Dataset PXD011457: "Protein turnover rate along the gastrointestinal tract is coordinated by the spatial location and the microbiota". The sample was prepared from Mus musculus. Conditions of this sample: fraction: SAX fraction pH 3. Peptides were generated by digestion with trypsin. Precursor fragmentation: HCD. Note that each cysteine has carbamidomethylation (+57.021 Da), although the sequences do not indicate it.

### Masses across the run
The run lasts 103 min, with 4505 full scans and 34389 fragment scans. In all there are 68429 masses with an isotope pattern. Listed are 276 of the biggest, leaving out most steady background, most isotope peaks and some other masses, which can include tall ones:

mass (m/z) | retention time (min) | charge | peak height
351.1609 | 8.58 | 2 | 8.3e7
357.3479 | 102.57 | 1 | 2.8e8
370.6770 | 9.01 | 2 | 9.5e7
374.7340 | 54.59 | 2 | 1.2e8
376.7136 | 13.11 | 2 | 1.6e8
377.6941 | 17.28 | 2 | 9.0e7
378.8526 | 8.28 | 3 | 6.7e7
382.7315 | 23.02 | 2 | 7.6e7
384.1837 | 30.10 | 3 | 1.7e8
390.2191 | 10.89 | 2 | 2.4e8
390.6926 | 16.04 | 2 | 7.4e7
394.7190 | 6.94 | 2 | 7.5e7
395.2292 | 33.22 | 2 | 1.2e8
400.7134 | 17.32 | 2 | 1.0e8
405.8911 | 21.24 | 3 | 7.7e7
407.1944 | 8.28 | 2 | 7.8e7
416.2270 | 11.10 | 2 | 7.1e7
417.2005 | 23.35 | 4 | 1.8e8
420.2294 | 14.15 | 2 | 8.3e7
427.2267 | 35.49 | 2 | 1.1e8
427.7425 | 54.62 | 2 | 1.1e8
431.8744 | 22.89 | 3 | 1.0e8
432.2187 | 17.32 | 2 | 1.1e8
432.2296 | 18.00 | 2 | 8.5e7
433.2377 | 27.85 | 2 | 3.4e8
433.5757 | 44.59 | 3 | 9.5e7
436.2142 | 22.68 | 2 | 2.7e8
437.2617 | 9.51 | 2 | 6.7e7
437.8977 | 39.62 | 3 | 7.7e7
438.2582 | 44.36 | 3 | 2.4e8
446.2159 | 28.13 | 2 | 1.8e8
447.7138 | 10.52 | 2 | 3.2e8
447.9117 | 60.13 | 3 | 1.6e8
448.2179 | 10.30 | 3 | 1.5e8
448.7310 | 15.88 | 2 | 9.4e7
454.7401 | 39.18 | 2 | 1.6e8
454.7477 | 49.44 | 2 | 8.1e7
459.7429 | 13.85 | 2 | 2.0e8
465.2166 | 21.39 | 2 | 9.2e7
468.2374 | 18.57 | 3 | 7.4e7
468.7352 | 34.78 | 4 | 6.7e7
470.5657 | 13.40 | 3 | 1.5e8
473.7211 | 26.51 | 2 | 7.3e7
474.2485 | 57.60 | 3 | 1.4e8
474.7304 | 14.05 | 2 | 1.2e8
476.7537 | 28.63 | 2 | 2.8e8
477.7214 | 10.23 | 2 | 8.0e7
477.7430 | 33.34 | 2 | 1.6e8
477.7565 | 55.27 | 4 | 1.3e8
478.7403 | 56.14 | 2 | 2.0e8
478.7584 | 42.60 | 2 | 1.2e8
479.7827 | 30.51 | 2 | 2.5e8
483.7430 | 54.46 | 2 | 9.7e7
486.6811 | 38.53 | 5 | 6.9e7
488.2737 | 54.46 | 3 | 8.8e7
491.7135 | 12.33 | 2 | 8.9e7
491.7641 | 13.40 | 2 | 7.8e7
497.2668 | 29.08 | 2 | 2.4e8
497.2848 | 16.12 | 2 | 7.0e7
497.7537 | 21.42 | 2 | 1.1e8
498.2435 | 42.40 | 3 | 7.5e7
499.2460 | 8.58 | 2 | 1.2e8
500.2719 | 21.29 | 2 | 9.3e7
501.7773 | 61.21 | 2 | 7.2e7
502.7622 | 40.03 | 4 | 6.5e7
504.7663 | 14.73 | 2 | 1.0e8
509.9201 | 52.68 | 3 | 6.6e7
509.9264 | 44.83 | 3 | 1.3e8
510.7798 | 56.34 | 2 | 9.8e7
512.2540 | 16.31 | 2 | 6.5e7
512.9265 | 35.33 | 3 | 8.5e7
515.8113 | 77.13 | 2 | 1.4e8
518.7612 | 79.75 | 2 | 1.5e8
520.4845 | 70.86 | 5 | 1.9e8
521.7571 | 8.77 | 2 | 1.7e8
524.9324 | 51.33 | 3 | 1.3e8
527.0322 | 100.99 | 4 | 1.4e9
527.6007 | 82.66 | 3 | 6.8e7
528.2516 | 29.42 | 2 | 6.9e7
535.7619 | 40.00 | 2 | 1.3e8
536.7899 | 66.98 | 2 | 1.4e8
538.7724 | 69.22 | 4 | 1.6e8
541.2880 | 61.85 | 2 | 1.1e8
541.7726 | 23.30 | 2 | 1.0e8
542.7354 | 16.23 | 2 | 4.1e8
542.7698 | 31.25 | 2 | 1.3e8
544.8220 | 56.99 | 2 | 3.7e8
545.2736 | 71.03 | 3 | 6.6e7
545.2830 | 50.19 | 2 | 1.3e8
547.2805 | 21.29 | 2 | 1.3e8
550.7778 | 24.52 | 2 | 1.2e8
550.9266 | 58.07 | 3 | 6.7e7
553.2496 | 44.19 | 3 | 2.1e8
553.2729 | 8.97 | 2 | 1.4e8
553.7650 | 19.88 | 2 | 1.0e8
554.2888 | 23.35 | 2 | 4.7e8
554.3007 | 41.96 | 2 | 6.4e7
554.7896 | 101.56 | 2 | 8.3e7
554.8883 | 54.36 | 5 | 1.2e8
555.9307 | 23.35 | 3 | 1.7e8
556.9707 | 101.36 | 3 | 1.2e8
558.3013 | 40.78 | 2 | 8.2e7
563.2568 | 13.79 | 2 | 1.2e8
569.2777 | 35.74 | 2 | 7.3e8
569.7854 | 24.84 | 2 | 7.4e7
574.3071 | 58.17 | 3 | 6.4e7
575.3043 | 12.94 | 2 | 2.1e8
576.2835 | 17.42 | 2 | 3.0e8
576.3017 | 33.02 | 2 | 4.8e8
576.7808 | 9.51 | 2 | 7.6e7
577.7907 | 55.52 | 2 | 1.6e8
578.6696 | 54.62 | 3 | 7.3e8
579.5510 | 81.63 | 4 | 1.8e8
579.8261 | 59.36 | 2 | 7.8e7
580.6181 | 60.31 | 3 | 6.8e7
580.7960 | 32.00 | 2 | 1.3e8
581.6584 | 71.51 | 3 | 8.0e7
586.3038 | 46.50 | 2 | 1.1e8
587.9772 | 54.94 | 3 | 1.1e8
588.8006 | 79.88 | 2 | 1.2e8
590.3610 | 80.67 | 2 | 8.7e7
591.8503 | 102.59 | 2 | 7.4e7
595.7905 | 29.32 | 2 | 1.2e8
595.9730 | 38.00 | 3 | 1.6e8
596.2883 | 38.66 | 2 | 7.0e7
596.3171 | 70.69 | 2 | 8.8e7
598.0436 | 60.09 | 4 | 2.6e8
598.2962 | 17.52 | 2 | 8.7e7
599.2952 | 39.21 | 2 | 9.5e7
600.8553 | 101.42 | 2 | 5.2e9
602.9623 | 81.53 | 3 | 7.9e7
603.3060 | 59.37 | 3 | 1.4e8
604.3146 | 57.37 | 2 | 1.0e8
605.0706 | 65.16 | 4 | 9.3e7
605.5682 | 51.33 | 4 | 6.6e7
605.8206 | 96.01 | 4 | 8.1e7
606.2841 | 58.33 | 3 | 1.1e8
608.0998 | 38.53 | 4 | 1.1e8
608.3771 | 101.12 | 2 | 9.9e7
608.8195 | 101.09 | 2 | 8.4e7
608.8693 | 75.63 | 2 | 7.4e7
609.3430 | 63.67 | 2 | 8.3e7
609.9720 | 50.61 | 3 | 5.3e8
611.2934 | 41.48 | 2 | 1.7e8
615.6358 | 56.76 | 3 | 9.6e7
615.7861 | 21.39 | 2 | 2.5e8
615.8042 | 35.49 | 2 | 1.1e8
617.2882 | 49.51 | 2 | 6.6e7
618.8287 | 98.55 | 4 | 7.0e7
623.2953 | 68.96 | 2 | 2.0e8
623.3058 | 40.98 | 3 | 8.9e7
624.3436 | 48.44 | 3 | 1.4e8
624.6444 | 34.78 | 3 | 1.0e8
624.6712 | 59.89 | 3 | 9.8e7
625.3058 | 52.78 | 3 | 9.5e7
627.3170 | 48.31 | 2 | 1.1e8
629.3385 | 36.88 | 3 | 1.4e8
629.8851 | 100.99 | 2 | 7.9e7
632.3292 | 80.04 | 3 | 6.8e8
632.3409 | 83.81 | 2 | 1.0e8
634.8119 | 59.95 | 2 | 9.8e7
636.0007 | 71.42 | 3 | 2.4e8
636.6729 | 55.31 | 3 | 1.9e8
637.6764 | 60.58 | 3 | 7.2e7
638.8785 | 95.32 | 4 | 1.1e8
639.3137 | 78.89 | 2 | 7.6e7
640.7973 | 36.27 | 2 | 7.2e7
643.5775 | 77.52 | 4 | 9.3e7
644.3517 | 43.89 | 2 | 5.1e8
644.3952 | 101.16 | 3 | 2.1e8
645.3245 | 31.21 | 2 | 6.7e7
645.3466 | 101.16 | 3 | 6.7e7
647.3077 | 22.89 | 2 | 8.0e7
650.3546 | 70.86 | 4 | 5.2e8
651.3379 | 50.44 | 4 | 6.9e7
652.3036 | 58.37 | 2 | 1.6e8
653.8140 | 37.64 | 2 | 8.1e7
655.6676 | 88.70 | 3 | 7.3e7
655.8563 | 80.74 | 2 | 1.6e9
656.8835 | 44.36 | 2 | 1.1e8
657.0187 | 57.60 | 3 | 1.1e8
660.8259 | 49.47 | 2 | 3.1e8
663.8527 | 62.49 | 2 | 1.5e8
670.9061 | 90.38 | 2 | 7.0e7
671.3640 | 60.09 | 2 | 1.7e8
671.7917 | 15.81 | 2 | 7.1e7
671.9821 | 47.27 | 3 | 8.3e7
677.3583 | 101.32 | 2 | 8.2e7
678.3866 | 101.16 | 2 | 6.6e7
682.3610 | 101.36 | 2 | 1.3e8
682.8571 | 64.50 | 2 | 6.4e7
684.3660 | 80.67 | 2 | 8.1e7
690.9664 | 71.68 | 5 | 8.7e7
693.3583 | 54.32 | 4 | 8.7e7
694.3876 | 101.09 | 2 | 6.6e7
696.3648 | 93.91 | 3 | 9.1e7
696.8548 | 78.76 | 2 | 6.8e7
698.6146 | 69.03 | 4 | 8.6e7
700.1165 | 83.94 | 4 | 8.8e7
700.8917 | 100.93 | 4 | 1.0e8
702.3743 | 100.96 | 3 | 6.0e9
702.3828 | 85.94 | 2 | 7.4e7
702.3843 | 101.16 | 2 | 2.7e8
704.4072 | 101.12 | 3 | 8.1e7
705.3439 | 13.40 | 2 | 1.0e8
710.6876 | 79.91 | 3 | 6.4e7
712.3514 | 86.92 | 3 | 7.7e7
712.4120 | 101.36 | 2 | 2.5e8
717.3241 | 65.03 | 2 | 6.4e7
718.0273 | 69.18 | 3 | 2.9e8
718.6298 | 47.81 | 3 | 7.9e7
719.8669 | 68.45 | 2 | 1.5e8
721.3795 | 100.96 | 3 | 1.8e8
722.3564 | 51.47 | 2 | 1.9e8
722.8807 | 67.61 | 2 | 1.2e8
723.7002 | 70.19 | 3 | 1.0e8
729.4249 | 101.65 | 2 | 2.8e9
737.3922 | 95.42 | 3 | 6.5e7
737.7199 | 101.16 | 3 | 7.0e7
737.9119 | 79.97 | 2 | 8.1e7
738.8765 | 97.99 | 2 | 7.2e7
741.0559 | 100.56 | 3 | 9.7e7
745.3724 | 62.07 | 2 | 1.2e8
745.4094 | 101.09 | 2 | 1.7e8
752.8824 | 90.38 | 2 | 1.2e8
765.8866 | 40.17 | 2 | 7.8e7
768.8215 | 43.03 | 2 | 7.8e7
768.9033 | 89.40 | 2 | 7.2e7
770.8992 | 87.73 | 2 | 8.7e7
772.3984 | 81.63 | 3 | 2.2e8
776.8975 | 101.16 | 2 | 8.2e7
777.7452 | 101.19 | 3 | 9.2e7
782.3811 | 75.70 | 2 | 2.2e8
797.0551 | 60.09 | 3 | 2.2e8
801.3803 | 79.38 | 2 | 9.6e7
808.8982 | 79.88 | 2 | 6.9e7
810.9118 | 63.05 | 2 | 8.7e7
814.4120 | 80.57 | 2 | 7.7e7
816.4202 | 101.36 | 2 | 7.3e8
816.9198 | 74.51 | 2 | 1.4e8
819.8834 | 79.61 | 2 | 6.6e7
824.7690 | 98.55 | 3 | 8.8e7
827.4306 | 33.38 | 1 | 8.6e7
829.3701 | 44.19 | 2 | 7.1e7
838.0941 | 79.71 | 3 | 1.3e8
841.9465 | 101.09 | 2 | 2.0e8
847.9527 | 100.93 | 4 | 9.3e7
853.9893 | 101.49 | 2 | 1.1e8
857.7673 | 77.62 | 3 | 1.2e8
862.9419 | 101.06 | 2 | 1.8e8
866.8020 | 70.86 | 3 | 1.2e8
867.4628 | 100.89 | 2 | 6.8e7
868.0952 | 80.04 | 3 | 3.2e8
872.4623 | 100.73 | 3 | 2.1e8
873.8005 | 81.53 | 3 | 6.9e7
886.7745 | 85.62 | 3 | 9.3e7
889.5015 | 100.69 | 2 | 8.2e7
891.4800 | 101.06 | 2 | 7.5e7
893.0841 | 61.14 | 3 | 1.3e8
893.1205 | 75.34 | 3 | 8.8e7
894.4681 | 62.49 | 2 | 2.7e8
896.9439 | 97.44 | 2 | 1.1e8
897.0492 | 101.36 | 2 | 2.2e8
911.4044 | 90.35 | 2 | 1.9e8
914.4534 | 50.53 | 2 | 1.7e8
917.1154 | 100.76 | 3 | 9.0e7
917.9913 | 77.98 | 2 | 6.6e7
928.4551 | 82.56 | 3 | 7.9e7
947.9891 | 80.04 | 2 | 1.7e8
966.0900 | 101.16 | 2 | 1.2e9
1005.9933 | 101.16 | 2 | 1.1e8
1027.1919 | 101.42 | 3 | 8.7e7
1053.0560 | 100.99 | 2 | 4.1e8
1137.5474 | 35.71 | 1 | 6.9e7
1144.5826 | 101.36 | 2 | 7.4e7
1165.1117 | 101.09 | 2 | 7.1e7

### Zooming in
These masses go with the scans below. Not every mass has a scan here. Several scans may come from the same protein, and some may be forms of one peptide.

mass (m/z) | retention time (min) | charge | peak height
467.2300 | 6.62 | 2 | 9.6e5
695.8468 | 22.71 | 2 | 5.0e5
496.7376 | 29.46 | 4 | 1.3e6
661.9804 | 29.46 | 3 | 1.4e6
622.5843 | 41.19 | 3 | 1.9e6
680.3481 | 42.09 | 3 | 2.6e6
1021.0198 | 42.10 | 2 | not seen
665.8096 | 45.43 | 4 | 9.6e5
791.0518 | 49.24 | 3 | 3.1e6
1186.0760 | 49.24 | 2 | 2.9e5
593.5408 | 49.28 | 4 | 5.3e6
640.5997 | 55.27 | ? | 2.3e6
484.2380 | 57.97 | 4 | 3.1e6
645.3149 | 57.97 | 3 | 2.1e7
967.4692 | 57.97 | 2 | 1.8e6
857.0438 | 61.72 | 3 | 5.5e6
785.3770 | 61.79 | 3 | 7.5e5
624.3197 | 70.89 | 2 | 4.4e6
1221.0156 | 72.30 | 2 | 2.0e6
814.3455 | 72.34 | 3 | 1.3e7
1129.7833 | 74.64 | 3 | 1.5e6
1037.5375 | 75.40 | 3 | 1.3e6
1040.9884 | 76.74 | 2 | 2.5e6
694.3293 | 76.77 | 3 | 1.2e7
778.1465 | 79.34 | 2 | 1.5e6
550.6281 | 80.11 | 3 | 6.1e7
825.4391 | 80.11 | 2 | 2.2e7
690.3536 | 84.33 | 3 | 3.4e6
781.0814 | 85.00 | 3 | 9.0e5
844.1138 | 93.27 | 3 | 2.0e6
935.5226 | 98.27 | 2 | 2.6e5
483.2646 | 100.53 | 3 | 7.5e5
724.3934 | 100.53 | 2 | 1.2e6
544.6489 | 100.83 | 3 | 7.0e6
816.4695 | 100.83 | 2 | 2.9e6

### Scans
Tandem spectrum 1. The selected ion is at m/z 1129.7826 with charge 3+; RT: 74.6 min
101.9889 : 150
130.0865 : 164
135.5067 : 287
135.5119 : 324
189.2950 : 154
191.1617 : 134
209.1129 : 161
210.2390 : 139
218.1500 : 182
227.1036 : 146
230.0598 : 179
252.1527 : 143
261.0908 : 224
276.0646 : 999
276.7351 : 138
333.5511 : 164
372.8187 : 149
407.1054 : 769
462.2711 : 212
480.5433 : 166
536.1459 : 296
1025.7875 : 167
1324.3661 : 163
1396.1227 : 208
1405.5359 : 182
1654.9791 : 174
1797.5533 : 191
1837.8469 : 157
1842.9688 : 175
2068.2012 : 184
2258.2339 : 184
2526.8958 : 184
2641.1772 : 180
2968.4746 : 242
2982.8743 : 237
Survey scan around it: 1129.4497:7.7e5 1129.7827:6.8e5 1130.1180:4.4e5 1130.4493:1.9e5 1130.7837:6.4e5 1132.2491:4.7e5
Fragment ions:
218.1500 y2 +AK
462.2711 y4 +PF
276.0646 b2 +CD
407.1054 b3 +M
536.1459 b4 +E
130.0865 y1-NH3
Candidate peptides:
1. CDMEVSCPEGYTCCRLNTGAWGCCPFAK isolated at M+1, 60%
From: Progranulin (Grn, P28798), if the peptide is right

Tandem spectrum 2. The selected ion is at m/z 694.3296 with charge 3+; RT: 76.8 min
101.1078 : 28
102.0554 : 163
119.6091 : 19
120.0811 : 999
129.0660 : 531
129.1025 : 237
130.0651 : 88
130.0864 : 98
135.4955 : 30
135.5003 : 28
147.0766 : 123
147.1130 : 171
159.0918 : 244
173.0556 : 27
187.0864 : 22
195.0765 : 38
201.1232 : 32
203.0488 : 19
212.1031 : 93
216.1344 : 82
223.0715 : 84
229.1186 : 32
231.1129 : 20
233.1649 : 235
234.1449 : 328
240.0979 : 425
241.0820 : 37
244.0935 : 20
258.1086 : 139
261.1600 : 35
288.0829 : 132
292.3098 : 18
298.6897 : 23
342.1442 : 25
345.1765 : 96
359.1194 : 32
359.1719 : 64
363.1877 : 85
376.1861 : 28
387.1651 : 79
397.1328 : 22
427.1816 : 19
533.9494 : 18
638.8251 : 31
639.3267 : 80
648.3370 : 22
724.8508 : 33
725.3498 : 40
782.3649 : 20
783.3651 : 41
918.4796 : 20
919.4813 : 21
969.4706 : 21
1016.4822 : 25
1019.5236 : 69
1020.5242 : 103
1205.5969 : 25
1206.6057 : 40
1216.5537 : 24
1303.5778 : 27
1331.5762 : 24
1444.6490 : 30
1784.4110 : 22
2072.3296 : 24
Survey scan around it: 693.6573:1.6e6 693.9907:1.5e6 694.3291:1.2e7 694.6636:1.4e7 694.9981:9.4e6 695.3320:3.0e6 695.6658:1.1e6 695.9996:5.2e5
Fragment ions:
147.1130 y1 +K
234.1449 y2 +S
363.1877 y3 +E
648.3370 y5 +WV
918.4796 y7 +NR
1019.5236 y8 +T
1205.5969 y9 +W
638.8251 y10²⁺ +A
724.8508 y12²⁺ +GD
782.3649 y13²⁺ +D
258.1086 b2 +EQ
129.1025 y1-H2O
130.0864 y1-NH3
216.1344 y2-H2O
345.1765 y3-H2O
240.0979 b2-H2O
241.0820 b2-NH3
387.1651 b3-H2O
102.0554 a1
173.0556 internal DG
201.1232 internal LD-CO
229.1186 internal LD
233.1649 internal FL-CO
244.0935 internal GDA
261.1600 internal FL
288.0829 internal DGD
359.1194 internal DGDA
359.1719 internal AWT
376.1861 internal FLD
101.1078 imm K
120.0811 imm F
159.0918 imm W
725.3498 y12²⁺ 13C
919.4813 y7 13C
Candidate peptides:
1. EQFLDGDAWTNRWVESK, 99%
From: Calreticulin (Calr, P14211)

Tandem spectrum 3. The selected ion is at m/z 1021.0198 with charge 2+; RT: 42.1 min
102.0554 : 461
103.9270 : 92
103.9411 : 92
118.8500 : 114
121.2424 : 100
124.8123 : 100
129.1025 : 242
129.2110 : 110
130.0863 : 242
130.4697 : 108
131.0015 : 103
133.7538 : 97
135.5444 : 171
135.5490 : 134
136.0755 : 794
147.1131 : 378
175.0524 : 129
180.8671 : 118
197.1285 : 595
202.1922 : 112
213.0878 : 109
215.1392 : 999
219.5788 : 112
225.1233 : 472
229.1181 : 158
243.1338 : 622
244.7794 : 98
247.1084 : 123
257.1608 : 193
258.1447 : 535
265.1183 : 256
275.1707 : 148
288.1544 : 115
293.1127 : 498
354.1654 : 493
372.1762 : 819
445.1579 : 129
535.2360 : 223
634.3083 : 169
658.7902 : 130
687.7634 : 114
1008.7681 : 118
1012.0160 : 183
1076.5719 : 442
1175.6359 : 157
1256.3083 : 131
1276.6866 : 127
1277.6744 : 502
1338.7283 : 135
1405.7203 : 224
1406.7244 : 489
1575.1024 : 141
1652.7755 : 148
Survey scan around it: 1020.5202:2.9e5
Fragment ions:
147.1131 y1 +K
275.1707 y2 +Q
1076.5719 y9
1175.6359 y10 +V
1276.6866 y11 +T
1405.7203 y12 +E
243.1338 b2 +EI
372.1762 b3 +E
535.2360 b4 +Y
634.3083 b5 +V
129.1025 y1-H2O
130.0863 y1-NH3
257.1608 y2-H2O
258.1447 y2-NH3
225.1233 b2-H2O
354.1654 b3-H2O
102.0554 a1
215.1392 a2
229.1181 internal VE
265.1183 internal EY-CO
288.1544 internal VTS
293.1127 internal EY
136.0755 imm Y
1406.7244 y12 13C
Candidate peptides:
1. EIEYVETVTSRQSEIQK isolated at M+2, 99%
From: BAR/IMD domain-containing adapter protein 2-like 1 (Baiap2l1, Q9DBJ3)

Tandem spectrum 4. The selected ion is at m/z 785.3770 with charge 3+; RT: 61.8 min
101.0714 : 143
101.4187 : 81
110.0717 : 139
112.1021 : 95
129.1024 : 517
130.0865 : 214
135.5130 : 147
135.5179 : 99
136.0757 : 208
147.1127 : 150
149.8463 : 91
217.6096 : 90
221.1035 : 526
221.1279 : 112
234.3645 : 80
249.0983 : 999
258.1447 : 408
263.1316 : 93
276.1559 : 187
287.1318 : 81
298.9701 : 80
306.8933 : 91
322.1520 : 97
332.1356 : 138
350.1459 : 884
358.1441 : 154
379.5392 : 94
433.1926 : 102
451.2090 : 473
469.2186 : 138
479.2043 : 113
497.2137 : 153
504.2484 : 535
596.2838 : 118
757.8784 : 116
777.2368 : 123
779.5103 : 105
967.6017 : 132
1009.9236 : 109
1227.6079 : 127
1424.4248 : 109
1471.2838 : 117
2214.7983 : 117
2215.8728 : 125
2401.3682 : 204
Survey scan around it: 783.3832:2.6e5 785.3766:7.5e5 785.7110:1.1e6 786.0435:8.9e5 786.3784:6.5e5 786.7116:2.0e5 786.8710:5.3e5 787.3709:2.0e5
Fragment ions:
147.1127 y1 +K
276.1559 y2 +E
504.2484 y4 +PM
249.0983 b2 +(pyro)-QH
350.1459 b3 +T
497.2137 b4 +F
596.2838 b5 +V
129.1024 y1-H2O
130.0865 y1-NH3
258.1447 y2-H2O
332.1356 b3-H2O
479.2043 b4-H2O
221.1035 a2
322.1520 a3
469.2186 a4
358.1441 internal PME
101.0714 imm Q
110.0717 imm H
136.0757 imm Y
Candidate peptides:
1. (pyro)-QHTFVETESVRYVYQPMEK, 90%
From: Coatomer subunit delta (Arcn1, Q5XJY5)

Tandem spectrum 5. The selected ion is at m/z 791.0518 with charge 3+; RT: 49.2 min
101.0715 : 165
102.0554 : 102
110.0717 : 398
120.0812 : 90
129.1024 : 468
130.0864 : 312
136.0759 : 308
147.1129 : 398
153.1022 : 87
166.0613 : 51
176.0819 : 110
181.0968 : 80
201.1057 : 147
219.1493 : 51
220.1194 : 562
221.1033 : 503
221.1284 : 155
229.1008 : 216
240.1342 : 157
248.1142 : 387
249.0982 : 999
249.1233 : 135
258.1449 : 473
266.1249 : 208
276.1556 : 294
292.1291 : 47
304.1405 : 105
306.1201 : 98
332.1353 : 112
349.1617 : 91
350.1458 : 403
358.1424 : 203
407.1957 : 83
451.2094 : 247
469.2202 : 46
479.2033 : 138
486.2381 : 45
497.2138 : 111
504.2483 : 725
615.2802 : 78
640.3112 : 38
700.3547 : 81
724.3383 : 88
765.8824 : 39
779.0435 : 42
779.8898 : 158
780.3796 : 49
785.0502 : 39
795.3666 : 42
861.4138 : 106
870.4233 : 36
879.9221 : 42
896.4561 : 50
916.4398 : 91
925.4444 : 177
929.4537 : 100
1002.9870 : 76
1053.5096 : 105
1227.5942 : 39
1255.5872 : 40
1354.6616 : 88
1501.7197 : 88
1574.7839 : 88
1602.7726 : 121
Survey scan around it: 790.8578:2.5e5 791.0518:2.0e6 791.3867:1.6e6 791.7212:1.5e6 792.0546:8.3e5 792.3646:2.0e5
Compared with scan 4, this peptide measures about 17.02 Da heavier. Shared peaks include scan 4's y1, y2 and y4. Moved by the same mass: that scan's b2 to 266.1249.
Fragment ions:
147.1129 y1 +K
276.1556 y2 +E
407.1957 y3 +M
504.2483 y4 +P
795.3666 y6 +YQ
700.3547 y11²⁺
879.9221 y14²⁺ +ETE
929.4537 y15²⁺ +V
1002.9870 y16²⁺ +F
1053.5096 y17²⁺ +T
266.1249 b2 +QH
870.4233 b14²⁺
129.1024 y1-H2O
130.0864 y1-NH3
258.1449 y2-H2O
486.2381 y4-H2O
615.2802 y5-NH3
248.1142 b2-H2O
249.0982 b2-NH3
349.1617 b3-H2O
350.1458 b3-NH3
497.2138 b4-NH3
724.3383 b6-H2O
779.8898 b13-H2O²⁺
780.3796 b13-NH3²⁺
861.4138 b14-H2O²⁺
925.4444 b15-H2O²⁺
101.0715 a1
785.0502 prec-H2O³⁺
201.1057 internal PM-CO
221.1284 internal TF-CO
229.1008 internal PM
249.1233 internal TF
292.1291 internal YQ
358.1424 internal PME
102.0554 imm E
110.0717 imm H
120.0812 imm F
136.0759 imm Y
Candidate peptides:
1. QHTFVETESVRYVYQPMEK, 99%
From: Coatomer subunit delta (Arcn1, Q5XJY5)

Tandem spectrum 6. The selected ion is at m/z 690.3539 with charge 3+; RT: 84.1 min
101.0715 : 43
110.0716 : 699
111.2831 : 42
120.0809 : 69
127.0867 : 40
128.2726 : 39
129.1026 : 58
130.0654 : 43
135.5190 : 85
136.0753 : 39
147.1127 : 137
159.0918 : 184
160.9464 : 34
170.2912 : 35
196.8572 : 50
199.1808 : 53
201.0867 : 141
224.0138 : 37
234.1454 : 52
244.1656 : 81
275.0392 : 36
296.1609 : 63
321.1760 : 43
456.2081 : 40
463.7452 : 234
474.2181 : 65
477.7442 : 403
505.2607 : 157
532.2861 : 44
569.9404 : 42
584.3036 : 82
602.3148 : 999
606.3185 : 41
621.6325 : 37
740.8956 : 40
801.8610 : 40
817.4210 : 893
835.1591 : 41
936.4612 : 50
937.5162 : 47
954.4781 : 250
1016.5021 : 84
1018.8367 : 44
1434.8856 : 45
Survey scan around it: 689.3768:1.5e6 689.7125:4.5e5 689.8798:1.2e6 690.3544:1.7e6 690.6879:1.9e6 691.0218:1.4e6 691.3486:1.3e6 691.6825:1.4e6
Fragment ions:
147.1127 y1 +K
234.1454 y2 +S
321.1760 y3 +S
505.2607 y5 +PS
602.3148 y6 +P
1016.5021 y9 +WLD
532.2861 b4
817.4210 b7 +LGD
954.4781 b8 +H
477.7442 b8²⁺
129.1026 y1-H2O
584.3036 y6-H2O
936.4612 b8-H2O
456.2081 internal PPSSS
110.0716 imm H
120.0809 imm F
159.0918 imm W
Candidate peptides:
1. (ac)-SVFRLGDHVWLDPPSSSK, 99%
From: Unconventional myosin-VIIb (Myo7b, Q99MZ6)

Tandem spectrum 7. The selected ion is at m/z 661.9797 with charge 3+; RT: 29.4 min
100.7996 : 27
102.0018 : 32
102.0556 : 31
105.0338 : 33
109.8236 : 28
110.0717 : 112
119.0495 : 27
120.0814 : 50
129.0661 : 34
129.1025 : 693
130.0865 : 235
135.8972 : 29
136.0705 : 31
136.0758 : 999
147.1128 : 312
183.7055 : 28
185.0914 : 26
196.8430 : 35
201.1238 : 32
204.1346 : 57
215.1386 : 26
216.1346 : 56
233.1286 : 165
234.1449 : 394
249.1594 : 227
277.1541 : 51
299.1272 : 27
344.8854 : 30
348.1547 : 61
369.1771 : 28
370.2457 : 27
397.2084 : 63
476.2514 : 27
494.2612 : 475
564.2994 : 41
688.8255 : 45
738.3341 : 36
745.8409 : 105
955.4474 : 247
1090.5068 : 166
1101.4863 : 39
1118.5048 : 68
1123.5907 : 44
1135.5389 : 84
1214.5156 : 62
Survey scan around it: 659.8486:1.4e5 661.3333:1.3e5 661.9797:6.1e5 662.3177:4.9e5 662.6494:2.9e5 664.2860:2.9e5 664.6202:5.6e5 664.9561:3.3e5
Fragment ions:
147.1128 y1 +K
234.1449 y2 +S
397.2084 y3 +Y
494.2612 y4 +P
738.3341 y6 +ED
277.1541 b2 +YI
564.2994 b4 +MR
955.4474 b7 +YNN
1118.5048 b8 +Y
745.8409 b11²⁺ +KED
129.1025 y1-H2O
130.0865 y1-NH3
216.1346 y2-H2O
476.2514 y4-H2O
1101.4863 b8-NH3
249.1594 a2
348.1547 internal PYS
102.0556 imm E
136.0758 imm Y
Candidate peptides:
1. YIMRYNNYKEDPYSK, 99%
From: Phospholipase B-like 1 (Plbd1, Q8VCI0)

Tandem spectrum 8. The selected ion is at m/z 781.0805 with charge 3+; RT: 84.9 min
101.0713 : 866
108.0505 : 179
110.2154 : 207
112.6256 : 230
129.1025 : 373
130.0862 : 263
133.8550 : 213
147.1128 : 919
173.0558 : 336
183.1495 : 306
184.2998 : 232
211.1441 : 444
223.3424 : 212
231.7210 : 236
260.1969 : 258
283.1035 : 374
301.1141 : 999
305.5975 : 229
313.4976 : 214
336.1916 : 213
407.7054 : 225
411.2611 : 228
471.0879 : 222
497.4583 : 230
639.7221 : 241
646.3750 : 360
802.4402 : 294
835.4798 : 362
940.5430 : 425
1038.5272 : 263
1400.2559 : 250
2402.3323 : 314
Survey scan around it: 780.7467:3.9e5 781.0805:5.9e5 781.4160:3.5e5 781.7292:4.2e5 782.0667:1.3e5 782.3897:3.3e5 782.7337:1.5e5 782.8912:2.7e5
Fragment ions:
147.1128 y1 +K
260.1969 y2 +L
646.3750 y6
835.4798 y15²⁺
940.5430 y17²⁺ +PL
173.0558 b2 +DG
301.1141 b3 +Q
129.1025 y1-H2O
130.0862 y1-NH3
283.1035 b3-H2O
183.1495 internal PL-CO
211.1441 internal PL
101.0713 imm Q
Candidate peptides:
1. DGQCPLVVEQVRVVDLEGSLK isolated at M+1, 90%
From: Leucine-rich repeat-containing protein 47 (Lrrc47, Q505F5)

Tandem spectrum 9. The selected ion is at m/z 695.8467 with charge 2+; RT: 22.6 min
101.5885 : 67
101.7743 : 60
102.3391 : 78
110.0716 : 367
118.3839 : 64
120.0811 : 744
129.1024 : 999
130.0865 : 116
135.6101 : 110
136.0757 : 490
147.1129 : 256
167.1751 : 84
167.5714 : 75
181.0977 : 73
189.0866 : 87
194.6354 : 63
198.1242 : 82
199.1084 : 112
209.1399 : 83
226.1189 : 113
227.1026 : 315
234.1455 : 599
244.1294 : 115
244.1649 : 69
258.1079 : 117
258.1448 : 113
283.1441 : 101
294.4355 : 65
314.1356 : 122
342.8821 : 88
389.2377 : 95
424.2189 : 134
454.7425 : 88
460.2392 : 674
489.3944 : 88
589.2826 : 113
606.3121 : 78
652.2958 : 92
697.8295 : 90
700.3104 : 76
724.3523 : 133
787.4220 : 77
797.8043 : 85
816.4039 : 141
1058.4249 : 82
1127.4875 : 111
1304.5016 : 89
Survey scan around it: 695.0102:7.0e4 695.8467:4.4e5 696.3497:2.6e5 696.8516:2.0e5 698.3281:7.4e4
Fragment ions:
147.1129 y1 +K
234.1455 y2 +S
787.4220 y7
244.1294 b2 +KD
700.3104 b6
129.1024 y1-H2O
130.0865 y1-NH3
226.1189 b2-H2O
227.1026 b2-NH3
Candidate peptides:
1. KDEETPKQEASK isolated at M+1, 80%
From: Remodeling and spacing factor 1 (Rsf1, E9PWW9), if the peptide is right

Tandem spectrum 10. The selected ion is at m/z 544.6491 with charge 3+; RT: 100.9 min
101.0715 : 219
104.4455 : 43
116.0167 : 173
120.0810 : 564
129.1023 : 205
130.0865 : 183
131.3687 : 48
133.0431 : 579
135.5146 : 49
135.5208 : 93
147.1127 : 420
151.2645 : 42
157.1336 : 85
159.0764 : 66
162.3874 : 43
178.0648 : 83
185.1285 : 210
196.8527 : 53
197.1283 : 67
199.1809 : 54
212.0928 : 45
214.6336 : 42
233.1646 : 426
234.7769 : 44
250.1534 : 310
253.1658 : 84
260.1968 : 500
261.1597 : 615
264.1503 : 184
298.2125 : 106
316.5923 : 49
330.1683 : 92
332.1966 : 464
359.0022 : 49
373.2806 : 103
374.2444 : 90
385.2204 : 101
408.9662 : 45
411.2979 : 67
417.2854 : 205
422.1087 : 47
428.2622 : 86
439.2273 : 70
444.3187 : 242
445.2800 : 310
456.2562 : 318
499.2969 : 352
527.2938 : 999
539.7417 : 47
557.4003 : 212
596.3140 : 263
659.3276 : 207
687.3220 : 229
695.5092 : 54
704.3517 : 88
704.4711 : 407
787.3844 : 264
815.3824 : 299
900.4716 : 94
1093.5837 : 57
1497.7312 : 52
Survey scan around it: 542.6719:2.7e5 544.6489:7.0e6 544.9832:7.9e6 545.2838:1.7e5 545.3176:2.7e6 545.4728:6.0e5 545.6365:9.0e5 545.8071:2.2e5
Fragment ions:
147.1127 y1 +K
260.1968 y2 +L
373.2806 y3 +I
444.3187 y4 +A
557.4003 y5 +L
704.4711 y6 +F
385.2204 b3 +LRD
456.2562 b4 +A
527.2938 b5 +A
264.1503 b5²⁺
687.3220 b6 +C
815.3824 b7 +Q
129.1023 y1-H2O
130.0865 y1-NH3
253.1658 b2-NH3
439.2273 b4-NH3
428.2622 a4
499.2969 a5
659.3276 a6
787.3844 a7
157.1336 internal LA-CO
185.1285 internal LA
233.1646 internal IF-CO
261.1597 internal IF
298.2125 internal LAI
332.1966 internal FLA
374.2444 internal IFL
411.2979 internal LAIL
445.2800 internal IFLA
101.0715 imm Q
120.0810 imm F
133.0431 imm C(cam)
Candidate peptides:
1. LRDAACQIFLAILK, 99%
From: Unconventional myosin-VIIb (Myo7b, Q99MZ6)

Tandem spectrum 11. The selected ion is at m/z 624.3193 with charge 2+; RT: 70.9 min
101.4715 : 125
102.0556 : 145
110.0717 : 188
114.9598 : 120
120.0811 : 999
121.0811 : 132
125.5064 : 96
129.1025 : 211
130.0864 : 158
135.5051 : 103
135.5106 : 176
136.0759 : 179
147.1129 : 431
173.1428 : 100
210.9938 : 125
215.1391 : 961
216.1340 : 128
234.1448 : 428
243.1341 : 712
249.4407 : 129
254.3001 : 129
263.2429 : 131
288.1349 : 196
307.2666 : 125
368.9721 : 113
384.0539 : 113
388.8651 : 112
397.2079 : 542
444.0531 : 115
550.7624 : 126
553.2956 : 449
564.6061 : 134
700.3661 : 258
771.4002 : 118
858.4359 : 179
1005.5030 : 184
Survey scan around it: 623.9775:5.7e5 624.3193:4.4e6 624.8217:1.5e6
Fragment ions:
147.1129 y1 +K
234.1448 y2 +S
397.2079 y3 +Y
553.2956 y5 +GV
700.3661 y6 +F
771.4002 y7 +A
858.4359 y8 +S
1005.5030 y9 +F
243.1341 b2 +LE
129.1025 y1-H2O
130.0864 y1-NH3
216.1340 y2-H2O
215.1391 a2
102.0556 imm E
120.0811 imm F
136.0759 imm Y
Candidate peptides:
1. LEFSAFGVYSK, 99%
From: Mitotic interactor and substrate of PLK1 (Misp, Q9D279)

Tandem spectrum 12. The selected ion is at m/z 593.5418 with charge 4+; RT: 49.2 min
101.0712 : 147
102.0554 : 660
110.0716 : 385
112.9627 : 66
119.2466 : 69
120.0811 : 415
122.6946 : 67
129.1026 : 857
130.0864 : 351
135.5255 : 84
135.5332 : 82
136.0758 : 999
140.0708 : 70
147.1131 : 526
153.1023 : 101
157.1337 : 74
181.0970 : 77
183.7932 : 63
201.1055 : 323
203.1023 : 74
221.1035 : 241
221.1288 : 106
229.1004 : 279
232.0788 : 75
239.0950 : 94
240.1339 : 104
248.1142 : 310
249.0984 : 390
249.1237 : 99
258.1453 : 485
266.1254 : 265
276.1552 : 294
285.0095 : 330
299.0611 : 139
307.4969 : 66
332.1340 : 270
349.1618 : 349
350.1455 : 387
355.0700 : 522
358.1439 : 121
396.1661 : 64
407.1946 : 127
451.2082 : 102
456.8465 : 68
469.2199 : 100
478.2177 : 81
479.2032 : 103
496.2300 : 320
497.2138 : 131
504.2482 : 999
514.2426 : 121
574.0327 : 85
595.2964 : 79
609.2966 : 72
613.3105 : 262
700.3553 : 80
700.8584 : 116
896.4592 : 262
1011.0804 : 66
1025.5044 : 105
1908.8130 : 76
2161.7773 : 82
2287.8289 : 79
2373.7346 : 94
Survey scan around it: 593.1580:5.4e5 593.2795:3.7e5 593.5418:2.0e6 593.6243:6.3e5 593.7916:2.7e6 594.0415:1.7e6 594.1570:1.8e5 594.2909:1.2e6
The same neutral mass as scan 5, in a different charge state and at about the same time. Shared peaks include scan 5's b2, y1, y2, y3, y4 and y11²⁺.
Fragment ions:
147.1131 y1 +K
276.1552 y2 +E
407.1946 y3 +M
504.2482 y4 +P
700.3553 y11²⁺
266.1254 b2 +QH
514.2426 b4 +TF
613.3105 b5 +V
129.1026 y1-H2O
130.0864 y1-NH3
258.1453 y2-H2O
248.1142 b2-H2O
249.0984 b2-NH3
349.1618 b3-H2O
350.1455 b3-NH3
496.2300 b4-H2O
497.2138 b4-NH3
595.2964 b5-H2O
478.2177 b8-NH3²⁺
101.0712 a1
201.1055 internal PM-CO
221.1288 internal TF-CO
229.1004 internal PM
249.1237 internal TF
358.1439 internal PME
102.0554 imm E
110.0716 imm H
120.0811 imm F
136.0758 imm Y
700.8584 y11²⁺ 13C
Candidate peptides:
1. QHTFVETESVRYVYQPMEK, 90%
From: Coatomer subunit delta (Arcn1, Q5XJY5)

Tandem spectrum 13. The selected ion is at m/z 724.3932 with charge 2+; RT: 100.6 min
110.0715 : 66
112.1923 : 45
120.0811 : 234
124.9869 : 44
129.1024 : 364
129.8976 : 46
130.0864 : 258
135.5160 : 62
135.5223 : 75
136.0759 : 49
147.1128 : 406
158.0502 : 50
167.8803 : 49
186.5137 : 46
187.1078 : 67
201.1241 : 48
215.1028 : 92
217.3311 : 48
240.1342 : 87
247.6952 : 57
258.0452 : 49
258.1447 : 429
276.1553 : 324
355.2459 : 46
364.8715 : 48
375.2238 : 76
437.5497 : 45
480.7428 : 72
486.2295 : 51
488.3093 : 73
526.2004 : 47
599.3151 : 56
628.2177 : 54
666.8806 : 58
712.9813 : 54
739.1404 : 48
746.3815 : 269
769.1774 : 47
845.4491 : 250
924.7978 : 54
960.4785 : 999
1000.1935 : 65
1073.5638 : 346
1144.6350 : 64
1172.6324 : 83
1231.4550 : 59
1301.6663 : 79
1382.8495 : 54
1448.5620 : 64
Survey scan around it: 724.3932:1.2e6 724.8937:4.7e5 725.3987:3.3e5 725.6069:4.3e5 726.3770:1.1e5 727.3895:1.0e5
Fragment ions:
147.1128 y1 +K
276.1553 y2 +E
375.2238 y3 +V
488.3093 y4 +L
666.8806 y11²⁺
215.1028 b2 +DV
486.2295 b4 +RD
599.3151 b5 +L
746.3815 b6 +F
845.4491 b7 +V
960.4785 b8 +D
480.7428 b8²⁺
1073.5638 b9 +L
1172.6324 b10 +V
1301.6663 b11 +E
129.1024 y1-H2O
130.0864 y1-NH3
258.1447 y2-H2O
187.1078 a2
1144.6350 a10
120.0811 imm F
Candidate peptides:
1. DVRDLFVDLVEK, 99%
From: Acidic fibroblast growth factor intracellular-binding protein (Fibp, Q9JI19)

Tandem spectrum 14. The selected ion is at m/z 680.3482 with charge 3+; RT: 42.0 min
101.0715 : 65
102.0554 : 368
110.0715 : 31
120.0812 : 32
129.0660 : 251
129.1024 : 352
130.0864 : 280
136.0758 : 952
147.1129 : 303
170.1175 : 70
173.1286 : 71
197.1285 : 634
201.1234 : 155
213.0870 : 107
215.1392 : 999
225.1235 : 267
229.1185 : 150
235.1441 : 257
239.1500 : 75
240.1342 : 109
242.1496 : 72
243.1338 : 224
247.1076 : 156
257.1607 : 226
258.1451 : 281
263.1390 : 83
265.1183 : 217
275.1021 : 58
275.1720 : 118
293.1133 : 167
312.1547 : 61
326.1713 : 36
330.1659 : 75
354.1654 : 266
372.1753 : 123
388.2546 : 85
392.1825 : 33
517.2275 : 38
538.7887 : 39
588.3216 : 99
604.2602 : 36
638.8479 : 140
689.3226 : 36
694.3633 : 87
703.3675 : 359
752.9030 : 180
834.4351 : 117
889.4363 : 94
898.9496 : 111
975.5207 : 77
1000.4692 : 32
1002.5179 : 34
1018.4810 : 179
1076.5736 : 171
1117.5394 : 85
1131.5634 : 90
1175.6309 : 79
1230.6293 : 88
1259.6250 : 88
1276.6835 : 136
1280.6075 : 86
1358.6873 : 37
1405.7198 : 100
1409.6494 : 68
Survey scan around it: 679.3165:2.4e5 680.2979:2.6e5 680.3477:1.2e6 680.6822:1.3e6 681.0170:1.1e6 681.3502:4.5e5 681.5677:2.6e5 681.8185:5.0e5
Fragment ions:
147.1129 y1 +K
275.1720 y2 +Q
388.2546 y3 +I
975.5207 y8
1076.5736 y9 +T
538.7887 y9²⁺
1175.6309 y10 +V
588.3216 y10²⁺
1276.6835 y11 +T
638.8479 y11²⁺
1405.7198 y12 +E
703.3675 y12²⁺
752.9030 y13²⁺ +V
834.4351 y14²⁺ +Y
898.9496 y15²⁺ +E
243.1338 b2 +EI
372.1753 b3 +E
129.1024 y1-H2O
130.0864 y1-NH3
257.1607 y2-H2O
258.1451 y2-NH3
694.3633 y12-H2O²⁺
225.1235 b2-H2O
354.1654 b3-H2O
517.2275 b4-H2O
102.0554 a1
215.1392 a2
173.1286 internal TV-CO
201.1234 internal TV
229.1185 internal VE
235.1441 internal YV-CO
242.1496 internal IQ
263.1390 internal YV
265.1183 internal EY-CO
275.1021 internal EY-H2O
293.1133 internal EY
312.1547 internal VET-H2O
330.1659 internal VET
392.1825 internal EYV
101.0715 imm Q
136.0758 imm Y
Candidate peptides:
1. EIEYVETVTSRQSEIQK, 99%
From: BAR/IMD domain-containing adapter protein 2-like 1 (Baiap2l1, Q9DBJ3)

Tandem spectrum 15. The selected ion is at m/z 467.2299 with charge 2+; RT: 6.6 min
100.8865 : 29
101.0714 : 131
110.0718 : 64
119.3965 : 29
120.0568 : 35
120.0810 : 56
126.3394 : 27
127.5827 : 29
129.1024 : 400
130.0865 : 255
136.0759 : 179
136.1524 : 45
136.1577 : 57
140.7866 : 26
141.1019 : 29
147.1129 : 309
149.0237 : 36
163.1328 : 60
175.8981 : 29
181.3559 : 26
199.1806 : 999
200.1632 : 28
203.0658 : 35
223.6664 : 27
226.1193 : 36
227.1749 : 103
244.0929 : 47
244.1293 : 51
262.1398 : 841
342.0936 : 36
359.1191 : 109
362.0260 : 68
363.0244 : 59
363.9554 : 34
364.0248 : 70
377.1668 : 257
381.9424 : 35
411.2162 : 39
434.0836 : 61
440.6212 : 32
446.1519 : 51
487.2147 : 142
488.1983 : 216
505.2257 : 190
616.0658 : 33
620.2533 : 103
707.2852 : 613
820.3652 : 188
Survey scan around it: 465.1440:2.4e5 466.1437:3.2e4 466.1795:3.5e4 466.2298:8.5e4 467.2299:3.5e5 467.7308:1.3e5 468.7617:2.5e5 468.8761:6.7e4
Fragment ions:
147.1129 y1 +K
262.1398 y2 +D
244.1293 b2 +KD
129.1024 y1-H2O
130.0865 y1-NH3
226.1193 b2-H2O
Candidate peptides:
1. KDGEEIDK, 85%
From: Myosin-binding protein C, slow-type (Mybpc1, A0A571BEN1)

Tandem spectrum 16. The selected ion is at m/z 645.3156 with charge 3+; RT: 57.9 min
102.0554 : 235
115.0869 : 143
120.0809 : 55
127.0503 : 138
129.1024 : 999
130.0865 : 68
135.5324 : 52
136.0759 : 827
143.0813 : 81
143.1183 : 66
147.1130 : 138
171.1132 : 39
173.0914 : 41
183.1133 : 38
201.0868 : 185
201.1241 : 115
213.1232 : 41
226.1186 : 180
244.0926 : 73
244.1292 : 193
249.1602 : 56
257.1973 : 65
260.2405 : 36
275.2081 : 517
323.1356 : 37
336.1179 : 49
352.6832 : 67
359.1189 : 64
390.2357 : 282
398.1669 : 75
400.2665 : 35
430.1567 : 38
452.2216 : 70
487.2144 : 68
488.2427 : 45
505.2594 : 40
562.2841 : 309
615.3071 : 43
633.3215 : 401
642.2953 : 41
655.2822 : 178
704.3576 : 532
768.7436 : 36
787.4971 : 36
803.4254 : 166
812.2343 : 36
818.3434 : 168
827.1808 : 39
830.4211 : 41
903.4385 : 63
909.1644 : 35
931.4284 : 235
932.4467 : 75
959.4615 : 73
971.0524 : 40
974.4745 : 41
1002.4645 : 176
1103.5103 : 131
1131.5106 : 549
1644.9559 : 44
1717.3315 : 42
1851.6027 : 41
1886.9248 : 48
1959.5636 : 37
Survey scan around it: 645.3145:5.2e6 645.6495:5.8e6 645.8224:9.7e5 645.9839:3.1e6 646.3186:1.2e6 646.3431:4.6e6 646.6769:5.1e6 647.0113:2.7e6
Fragment ions:
147.1130 y1 +K
275.2081 y2 +K
390.2357 y3 +D
505.2594 y4 +D
562.2841 y5 +G
633.3215 y6 +A
704.3576 y7 +A
352.6832 y7²⁺
803.4254 y8 +V
336.1179 b3 +GDY
655.2822 b5 +YR
818.3434 b6 +Y
931.4284 b7 +L
1002.4645 b8 +A
1131.5106 b9 +E
129.1024 y1-H2O
130.0865 y1-NH3
257.1973 y2-H2O
244.1292 y4-H2O²⁺
615.3071 y6-H2O
903.4385 a7
974.4745 a8
1103.5103 a9
115.0869 internal AA-CO
143.0813 internal AA
143.1183 internal VA-CO
171.1132 internal VA
173.0914 internal AE-CO
201.0868 internal AE
244.0926 internal AGD
359.1189 internal AGDD
102.0554 imm E
136.0759 imm Y
Candidate peptides:
1. GDYYRYLAEVAAGDDKK, 99%
From: 14-3-3 protein zeta/delta (Ywhaz, P63101)

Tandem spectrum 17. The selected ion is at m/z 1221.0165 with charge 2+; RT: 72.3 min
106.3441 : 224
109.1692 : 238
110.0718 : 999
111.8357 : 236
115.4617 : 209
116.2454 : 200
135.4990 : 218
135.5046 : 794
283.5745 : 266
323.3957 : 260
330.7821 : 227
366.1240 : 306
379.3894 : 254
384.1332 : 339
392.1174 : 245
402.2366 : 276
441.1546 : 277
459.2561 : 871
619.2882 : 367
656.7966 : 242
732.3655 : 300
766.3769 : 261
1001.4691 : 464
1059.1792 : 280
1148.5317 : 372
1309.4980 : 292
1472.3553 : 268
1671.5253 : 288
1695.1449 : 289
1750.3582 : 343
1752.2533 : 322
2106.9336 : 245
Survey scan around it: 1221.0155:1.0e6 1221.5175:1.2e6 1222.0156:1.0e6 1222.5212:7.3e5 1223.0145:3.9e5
Fragment ions:
402.2366 y4
459.2561 y5 +G
619.2882 y6 +C
732.3655 y7 +I
1001.4691 y10 +GPD
1148.5317 y11 +F
384.1332 b3 +DMH
441.1546 b4 +G
366.1240 b3-H2O
110.0718 imm H
Candidate peptides:
1. DMHGDSEYNIMFGPDICGPGTK, 90%
From: Calreticulin (Calr, P14211)

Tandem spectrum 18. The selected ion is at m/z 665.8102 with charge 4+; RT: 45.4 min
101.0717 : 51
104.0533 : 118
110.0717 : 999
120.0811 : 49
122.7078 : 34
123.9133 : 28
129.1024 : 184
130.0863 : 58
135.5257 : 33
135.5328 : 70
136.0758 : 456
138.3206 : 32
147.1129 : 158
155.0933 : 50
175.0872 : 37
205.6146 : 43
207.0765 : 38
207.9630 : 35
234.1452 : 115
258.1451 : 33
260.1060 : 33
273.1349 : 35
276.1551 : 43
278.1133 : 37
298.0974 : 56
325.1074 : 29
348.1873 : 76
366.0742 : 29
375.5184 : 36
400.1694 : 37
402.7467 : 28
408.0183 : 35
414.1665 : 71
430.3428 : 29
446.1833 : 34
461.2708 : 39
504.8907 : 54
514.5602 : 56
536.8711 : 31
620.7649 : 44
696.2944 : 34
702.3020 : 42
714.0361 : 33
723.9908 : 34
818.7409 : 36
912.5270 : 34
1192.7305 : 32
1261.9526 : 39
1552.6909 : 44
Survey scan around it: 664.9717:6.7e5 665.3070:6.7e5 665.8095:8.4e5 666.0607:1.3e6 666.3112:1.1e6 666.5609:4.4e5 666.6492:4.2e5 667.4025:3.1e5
Fragment ions:
147.1129 y1 +K
234.1452 y2 +S
348.1873 y3 +N
461.2708 y4 +L
298.0974 b2 +HC
414.1665 b7²⁺
620.7649 b10²⁺ +IHY
702.3020 b11²⁺ +Y
696.2944 b17³⁺
129.1024 y1-H2O
130.0863 y1-NH3
260.1060 internal MQ
101.0717 imm Q
104.0533 imm M
110.0717 imm H
120.0811 imm F
136.0758 imm Y
Candidate peptides:
1. HCSFASHIHYYHMQSAELLNSK, 90%
From: BAR/IMD domain-containing adapter protein 2-like 1 (Baiap2l1, Q9DBJ3)

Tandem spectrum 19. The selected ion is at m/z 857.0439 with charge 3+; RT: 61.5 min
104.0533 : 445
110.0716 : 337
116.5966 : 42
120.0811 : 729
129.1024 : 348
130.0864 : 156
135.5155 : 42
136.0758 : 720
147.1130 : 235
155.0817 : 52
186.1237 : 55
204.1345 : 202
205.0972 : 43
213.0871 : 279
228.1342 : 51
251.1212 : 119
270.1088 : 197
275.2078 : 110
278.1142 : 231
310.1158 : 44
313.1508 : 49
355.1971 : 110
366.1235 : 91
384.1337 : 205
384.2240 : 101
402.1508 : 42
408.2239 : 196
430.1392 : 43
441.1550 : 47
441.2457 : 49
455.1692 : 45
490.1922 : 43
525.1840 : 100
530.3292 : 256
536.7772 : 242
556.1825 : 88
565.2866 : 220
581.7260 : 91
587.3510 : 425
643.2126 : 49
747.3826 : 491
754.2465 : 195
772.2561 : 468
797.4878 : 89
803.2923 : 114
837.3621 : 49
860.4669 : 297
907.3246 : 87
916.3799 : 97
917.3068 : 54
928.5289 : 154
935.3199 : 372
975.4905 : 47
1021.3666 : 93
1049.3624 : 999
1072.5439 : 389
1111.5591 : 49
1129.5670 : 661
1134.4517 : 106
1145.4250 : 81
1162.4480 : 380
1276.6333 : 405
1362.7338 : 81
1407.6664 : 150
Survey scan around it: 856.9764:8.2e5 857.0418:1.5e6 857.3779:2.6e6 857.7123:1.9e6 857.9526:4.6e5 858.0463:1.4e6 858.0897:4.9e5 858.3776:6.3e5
Compared with scan 17, this peptide measures about 128.09 Da heavier. The peaks in common include scan 17's b3 and b4. Shifted by that mass: scan 17's y4 to 530.3292 (y5 here), y5 to 587.3510 (y6 here), y6 to 747.3826 (y7 here), y7 to 860.4669 (y8 here), y10 to 1129.5670 (y11 here).
Fragment ions:
147.1130 y1 +K
275.2078 y2 +K
530.3292 y5 +PGT
587.3510 y6 +G
747.3826 y7 +C
860.4669 y8 +I
975.4905 y9 +D
1072.5439 y10 +P
536.7772 y10²⁺
1129.5670 y11 +G
565.2866 y11²⁺
1276.6333 y12 +F
1407.6664 y13 +M
384.1337 b3 +DMH
441.1550 b4 +G
556.1825 b5 +D
643.2126 b6 +S
772.2561 b7 +E
935.3199 b8 +Y
1049.3624 b9 +N
525.1840 b9²⁺
1162.4480 b10 +I
581.7260 b10²⁺
129.1024 y1-H2O
130.0864 y1-NH3
1111.5591 y11-H2O
366.1235 b3-H2O
754.2465 b7-H2O
917.3068 b8-H2O
1145.4250 b10-NH3
907.3246 a8
1021.3666 a9
1134.4517 a10
155.0817 internal GP
205.0972 internal FG
213.0871 internal PD
228.1342 internal NI
270.1088 internal GPD
278.1142 internal YN
310.1158 internal HGD
313.1508 internal GPGT
384.2240 internal PGTK
104.0533 imm M
110.0716 imm H
120.0811 imm F
136.0758 imm Y
Candidate peptides:
1. DMHGDSEYNIMFGPDICGPGTKK, 99%
From: Calreticulin (Calr, P14211)

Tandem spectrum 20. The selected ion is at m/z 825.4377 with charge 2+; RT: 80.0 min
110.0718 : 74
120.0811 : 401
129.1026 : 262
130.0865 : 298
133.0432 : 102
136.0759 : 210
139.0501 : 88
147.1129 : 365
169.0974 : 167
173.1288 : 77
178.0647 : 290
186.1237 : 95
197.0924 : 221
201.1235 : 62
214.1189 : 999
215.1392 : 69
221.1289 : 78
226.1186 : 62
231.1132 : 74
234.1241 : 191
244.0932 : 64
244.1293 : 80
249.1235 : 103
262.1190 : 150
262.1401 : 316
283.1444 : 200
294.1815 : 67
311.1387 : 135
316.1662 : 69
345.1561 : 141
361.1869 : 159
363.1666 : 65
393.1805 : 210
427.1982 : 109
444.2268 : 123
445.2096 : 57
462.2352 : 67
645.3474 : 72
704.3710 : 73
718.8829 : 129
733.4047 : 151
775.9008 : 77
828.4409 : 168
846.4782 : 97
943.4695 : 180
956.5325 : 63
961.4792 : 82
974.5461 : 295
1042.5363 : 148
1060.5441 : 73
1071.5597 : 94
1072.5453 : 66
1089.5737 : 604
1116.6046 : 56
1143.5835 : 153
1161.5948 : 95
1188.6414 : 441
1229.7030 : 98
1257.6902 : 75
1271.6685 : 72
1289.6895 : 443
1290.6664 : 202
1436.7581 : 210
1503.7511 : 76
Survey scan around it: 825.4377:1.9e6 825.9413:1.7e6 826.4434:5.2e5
Fragment ions:
147.1129 y1 +K
262.1401 y2 +D
393.1805 y3 +M
733.4047 y6 +RAI
974.5461 y8 +QI
1089.5737 y9 +D
1188.6414 y10 +V
1289.6895 y11 +T
645.3474 y11²⁺
1436.7581 y12 +F
718.8829 y12²⁺
775.9008 y13²⁺ +N
214.1189 b2 +VN
361.1869 b3 +F
462.2352 b4 +T
1257.6902 b11
1503.7511 b13 +MD
129.1026 y1-H2O
130.0865 y1-NH3
244.1293 y2-H2O
956.5325 y8-H2O
1071.5597 y9-H2O
1072.5453 y9-NH3
1271.6685 y11-H2O
197.0924 b2-NH3
444.2268 b4-H2O
445.2096 b4-NH3
186.1237 a2
1229.7030 a11
173.1288 internal TV-CO
201.1235 internal TV
221.1289 internal FT-CO
231.1132 internal FT-H2O
234.1241 internal NF-CO
244.0932 internal DQ
249.1235 internal FT
262.1190 internal NF
345.1561 internal NFT-H2O
363.1666 internal NFT
120.0811 imm F
Candidate peptides:
1. VNFTVDQIRAIMDK, 99%
From: Elongation factor 2 (Eef2, P58252)

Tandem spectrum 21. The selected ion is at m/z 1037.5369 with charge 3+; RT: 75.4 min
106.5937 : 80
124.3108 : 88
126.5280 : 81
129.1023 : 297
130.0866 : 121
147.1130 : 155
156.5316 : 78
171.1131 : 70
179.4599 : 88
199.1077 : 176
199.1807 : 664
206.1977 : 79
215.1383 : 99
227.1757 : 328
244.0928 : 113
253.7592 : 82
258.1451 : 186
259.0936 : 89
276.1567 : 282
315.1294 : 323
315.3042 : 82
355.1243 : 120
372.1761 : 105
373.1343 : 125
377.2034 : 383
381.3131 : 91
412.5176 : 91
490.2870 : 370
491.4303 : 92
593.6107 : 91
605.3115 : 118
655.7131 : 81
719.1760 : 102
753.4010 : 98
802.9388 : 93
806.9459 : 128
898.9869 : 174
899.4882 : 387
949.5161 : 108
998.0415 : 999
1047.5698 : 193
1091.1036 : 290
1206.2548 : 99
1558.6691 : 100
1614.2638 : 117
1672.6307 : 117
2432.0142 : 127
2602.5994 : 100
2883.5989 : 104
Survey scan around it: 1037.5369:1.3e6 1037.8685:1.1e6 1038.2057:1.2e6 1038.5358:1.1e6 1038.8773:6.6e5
Fragment ions:
147.1130 y1 +K
276.1567 y2 +E
377.2034 y3 +T
490.2870 y4 +L
605.3115 y5 +D
806.9459 y15²⁺
898.9869 y17²⁺ +PS
949.5161 y18²⁺ +T
998.0415 y19²⁺ +P
1047.5698 y20²⁺ +V
1091.1036 y21²⁺ +S
227.1757 b2 +LL
129.1023 y1-H2O
130.0866 y1-NH3
258.1451 y2-H2O
199.1807 a2
171.1131 internal PT-CO
199.1077 internal PT
215.1383 internal LT
244.0928 internal EN
259.0936 internal EE
315.1294 internal NEA
355.1243 internal EEN-H2O
372.1761 internal LEE
373.1343 internal EEN
Candidate peptides:
1. LLEENEAMSVPTPSPAPVRSISTVDLTEK, 90%
From: BAR/IMD domain-containing adapter protein 2-like 1 (Baiap2l1, Q9DBJ3)

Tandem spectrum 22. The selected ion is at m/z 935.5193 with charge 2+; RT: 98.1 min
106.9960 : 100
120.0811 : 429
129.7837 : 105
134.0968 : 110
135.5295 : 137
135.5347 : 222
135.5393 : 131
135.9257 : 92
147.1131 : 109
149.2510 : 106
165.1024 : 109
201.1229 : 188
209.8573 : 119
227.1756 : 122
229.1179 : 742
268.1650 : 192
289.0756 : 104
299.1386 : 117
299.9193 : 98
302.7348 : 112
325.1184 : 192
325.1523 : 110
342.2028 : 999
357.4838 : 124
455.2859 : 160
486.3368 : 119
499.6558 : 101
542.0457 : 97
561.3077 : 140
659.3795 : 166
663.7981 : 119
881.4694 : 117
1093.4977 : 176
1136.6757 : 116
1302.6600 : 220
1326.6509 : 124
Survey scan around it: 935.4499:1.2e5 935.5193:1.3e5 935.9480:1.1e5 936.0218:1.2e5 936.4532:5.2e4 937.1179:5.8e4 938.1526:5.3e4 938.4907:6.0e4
Fragment ions:
147.1131 y1 +K
659.3795 y5
1302.6600 y12
229.1179 b2 +DL
342.2028 b3 +I
455.2859 b4 +L
201.1229 a2
Candidate peptides:
1. DLILLGATAVEDRLQDK, 90%
From: Phospholipid-transporting ATPase IF (Atp11b, Q6DFW5)

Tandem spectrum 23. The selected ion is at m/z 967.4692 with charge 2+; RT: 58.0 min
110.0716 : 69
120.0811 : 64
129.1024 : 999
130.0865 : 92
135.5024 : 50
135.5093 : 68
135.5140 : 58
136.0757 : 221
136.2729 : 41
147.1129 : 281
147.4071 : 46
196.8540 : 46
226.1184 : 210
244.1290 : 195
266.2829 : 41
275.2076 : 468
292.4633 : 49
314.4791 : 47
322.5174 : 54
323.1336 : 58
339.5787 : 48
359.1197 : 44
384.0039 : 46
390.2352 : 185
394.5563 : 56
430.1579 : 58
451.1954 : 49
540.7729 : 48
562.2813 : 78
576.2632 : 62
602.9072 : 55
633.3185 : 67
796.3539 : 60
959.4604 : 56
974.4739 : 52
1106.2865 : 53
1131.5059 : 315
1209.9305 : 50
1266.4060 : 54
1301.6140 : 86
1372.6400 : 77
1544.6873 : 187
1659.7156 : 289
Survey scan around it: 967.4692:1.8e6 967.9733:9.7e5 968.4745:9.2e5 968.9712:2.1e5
Same neutral mass as scan 16, in a different charge state and at about the same time. Shared peaks include scan 16's b9, y1, y2, y3, y5 and y6.
Fragment ions:
147.1129 y1 +K
275.2076 y2 +K
390.2352 y3 +D
562.2813 y5 +GD
633.3185 y6 +A
1131.5059 b9
1301.6140 b11 +VA
1372.6400 b12 +A
1544.6873 b14 +GD
1659.7156 b15 +D
129.1024 y1-H2O
130.0865 y1-NH3
244.1290 internal DK
359.1197 internal AGDD
136.0757 imm Y
Candidate peptides:
1. GDYYRYLAEVAAGDDKK, 90%
From: 14-3-3 protein zeta/delta (Ywhaz, P63101)

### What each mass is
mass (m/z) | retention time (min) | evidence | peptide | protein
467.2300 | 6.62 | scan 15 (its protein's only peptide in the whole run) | KDGEEIDK | Mybpc1 (rests on one peptide)
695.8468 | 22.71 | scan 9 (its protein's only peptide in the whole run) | KDEETPKQEASK isolated at M+1 (uncertain) | Rsf1, if the peptide is right (rests on one peptide)
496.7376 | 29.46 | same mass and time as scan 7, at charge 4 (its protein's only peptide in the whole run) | YIMRYNNYKEDPYSK | Plbd1 (rests on one peptide)
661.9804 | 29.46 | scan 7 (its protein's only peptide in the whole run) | YIMRYNNYKEDPYSK | Plbd1 (rests on one peptide)
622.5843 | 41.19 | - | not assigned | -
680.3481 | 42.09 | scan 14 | EIEYVETVTSRQSEIQK | Baiap2l1
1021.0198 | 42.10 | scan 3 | EIEYVETVTSRQSEIQK isolated at M+2 | Baiap2l1
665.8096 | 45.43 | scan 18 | HCSFASHIHYYHMQSAELLNSK | Baiap2l1
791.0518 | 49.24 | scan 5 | QHTFVETESVRYVYQPMEK | Arcn1
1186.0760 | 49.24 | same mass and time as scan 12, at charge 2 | QHTFVETESVRYVYQPMEK | Arcn1
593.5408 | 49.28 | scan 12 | QHTFVETESVRYVYQPMEK | Arcn1
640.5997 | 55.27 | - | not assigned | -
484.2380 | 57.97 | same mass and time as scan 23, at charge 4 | GDYYRYLAEVAAGDDKK | Ywhaz
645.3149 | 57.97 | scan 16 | GDYYRYLAEVAAGDDKK | Ywhaz
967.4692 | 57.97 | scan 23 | GDYYRYLAEVAAGDDKK | Ywhaz
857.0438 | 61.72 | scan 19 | DMHGDSEYNIMFGPDICGPGTKK | Calr
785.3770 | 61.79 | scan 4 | (pyro)-QHTFVETESVRYVYQPMEK | Arcn1
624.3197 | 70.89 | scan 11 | LEFSAFGVYSK | Misp
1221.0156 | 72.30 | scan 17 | DMHGDSEYNIMFGPDICGPGTK | Calr
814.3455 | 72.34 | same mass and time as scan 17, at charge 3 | DMHGDSEYNIMFGPDICGPGTK | Calr
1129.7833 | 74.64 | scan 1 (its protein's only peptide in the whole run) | CDMEVSCPEGYTCCRLNTGAWGCCPFAK isolated at M+1 (uncertain) | Grn, if the peptide is right (rests on one peptide)
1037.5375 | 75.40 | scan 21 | LLEENEAMSVPTPSPAPVRSISTVDLTEK | Baiap2l1
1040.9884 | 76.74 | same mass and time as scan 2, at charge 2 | EQFLDGDAWTNRWVESK | Calr
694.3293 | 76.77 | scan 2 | EQFLDGDAWTNRWVESK | Calr
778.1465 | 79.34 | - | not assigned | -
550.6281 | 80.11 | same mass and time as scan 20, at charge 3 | VNFTVDQIRAIMDK | Eef2
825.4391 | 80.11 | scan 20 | VNFTVDQIRAIMDK | Eef2
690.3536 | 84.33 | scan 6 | (ac)-SVFRLGDHVWLDPPSSSK | Myo7b
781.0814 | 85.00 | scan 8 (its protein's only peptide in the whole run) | DGQCPLVVEQVRVVDLEGSLK isolated at M+1 | Lrrc47 (rests on one peptide)
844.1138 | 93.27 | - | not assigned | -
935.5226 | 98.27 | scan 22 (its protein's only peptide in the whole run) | DLILLGATAVEDRLQDK | Atp11b (rests on one peptide)
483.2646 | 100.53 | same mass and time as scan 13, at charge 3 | DVRDLFVDLVEK | Fibp
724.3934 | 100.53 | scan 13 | DVRDLFVDLVEK | Fibp
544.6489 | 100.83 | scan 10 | LRDAACQIFLAILK | Myo7b
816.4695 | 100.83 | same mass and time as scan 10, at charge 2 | LRDAACQIFLAILK | Myo7b

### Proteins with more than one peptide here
- Scans 2, 17 and 19: 3 peptides of Calreticulin (Calr, P14211). These scans cover residues 25-41 and 121-143 of its 416 residues.
- Scans 3, 14, 18 and 21: 3 peptides of BAR/IMD domain-containing adapter protein 2-like 1 (Baiap2l1, Q9DBJ3). These scans cover residues 160-176, 200-221 and 400-428 of its 514 residues.
- Scans 6 and 10: 2 peptides of Unconventional myosin-VIIb (Myo7b, Q99MZ6). These scans cover residues 2-19 and 1660-1673 of its 2113 residues.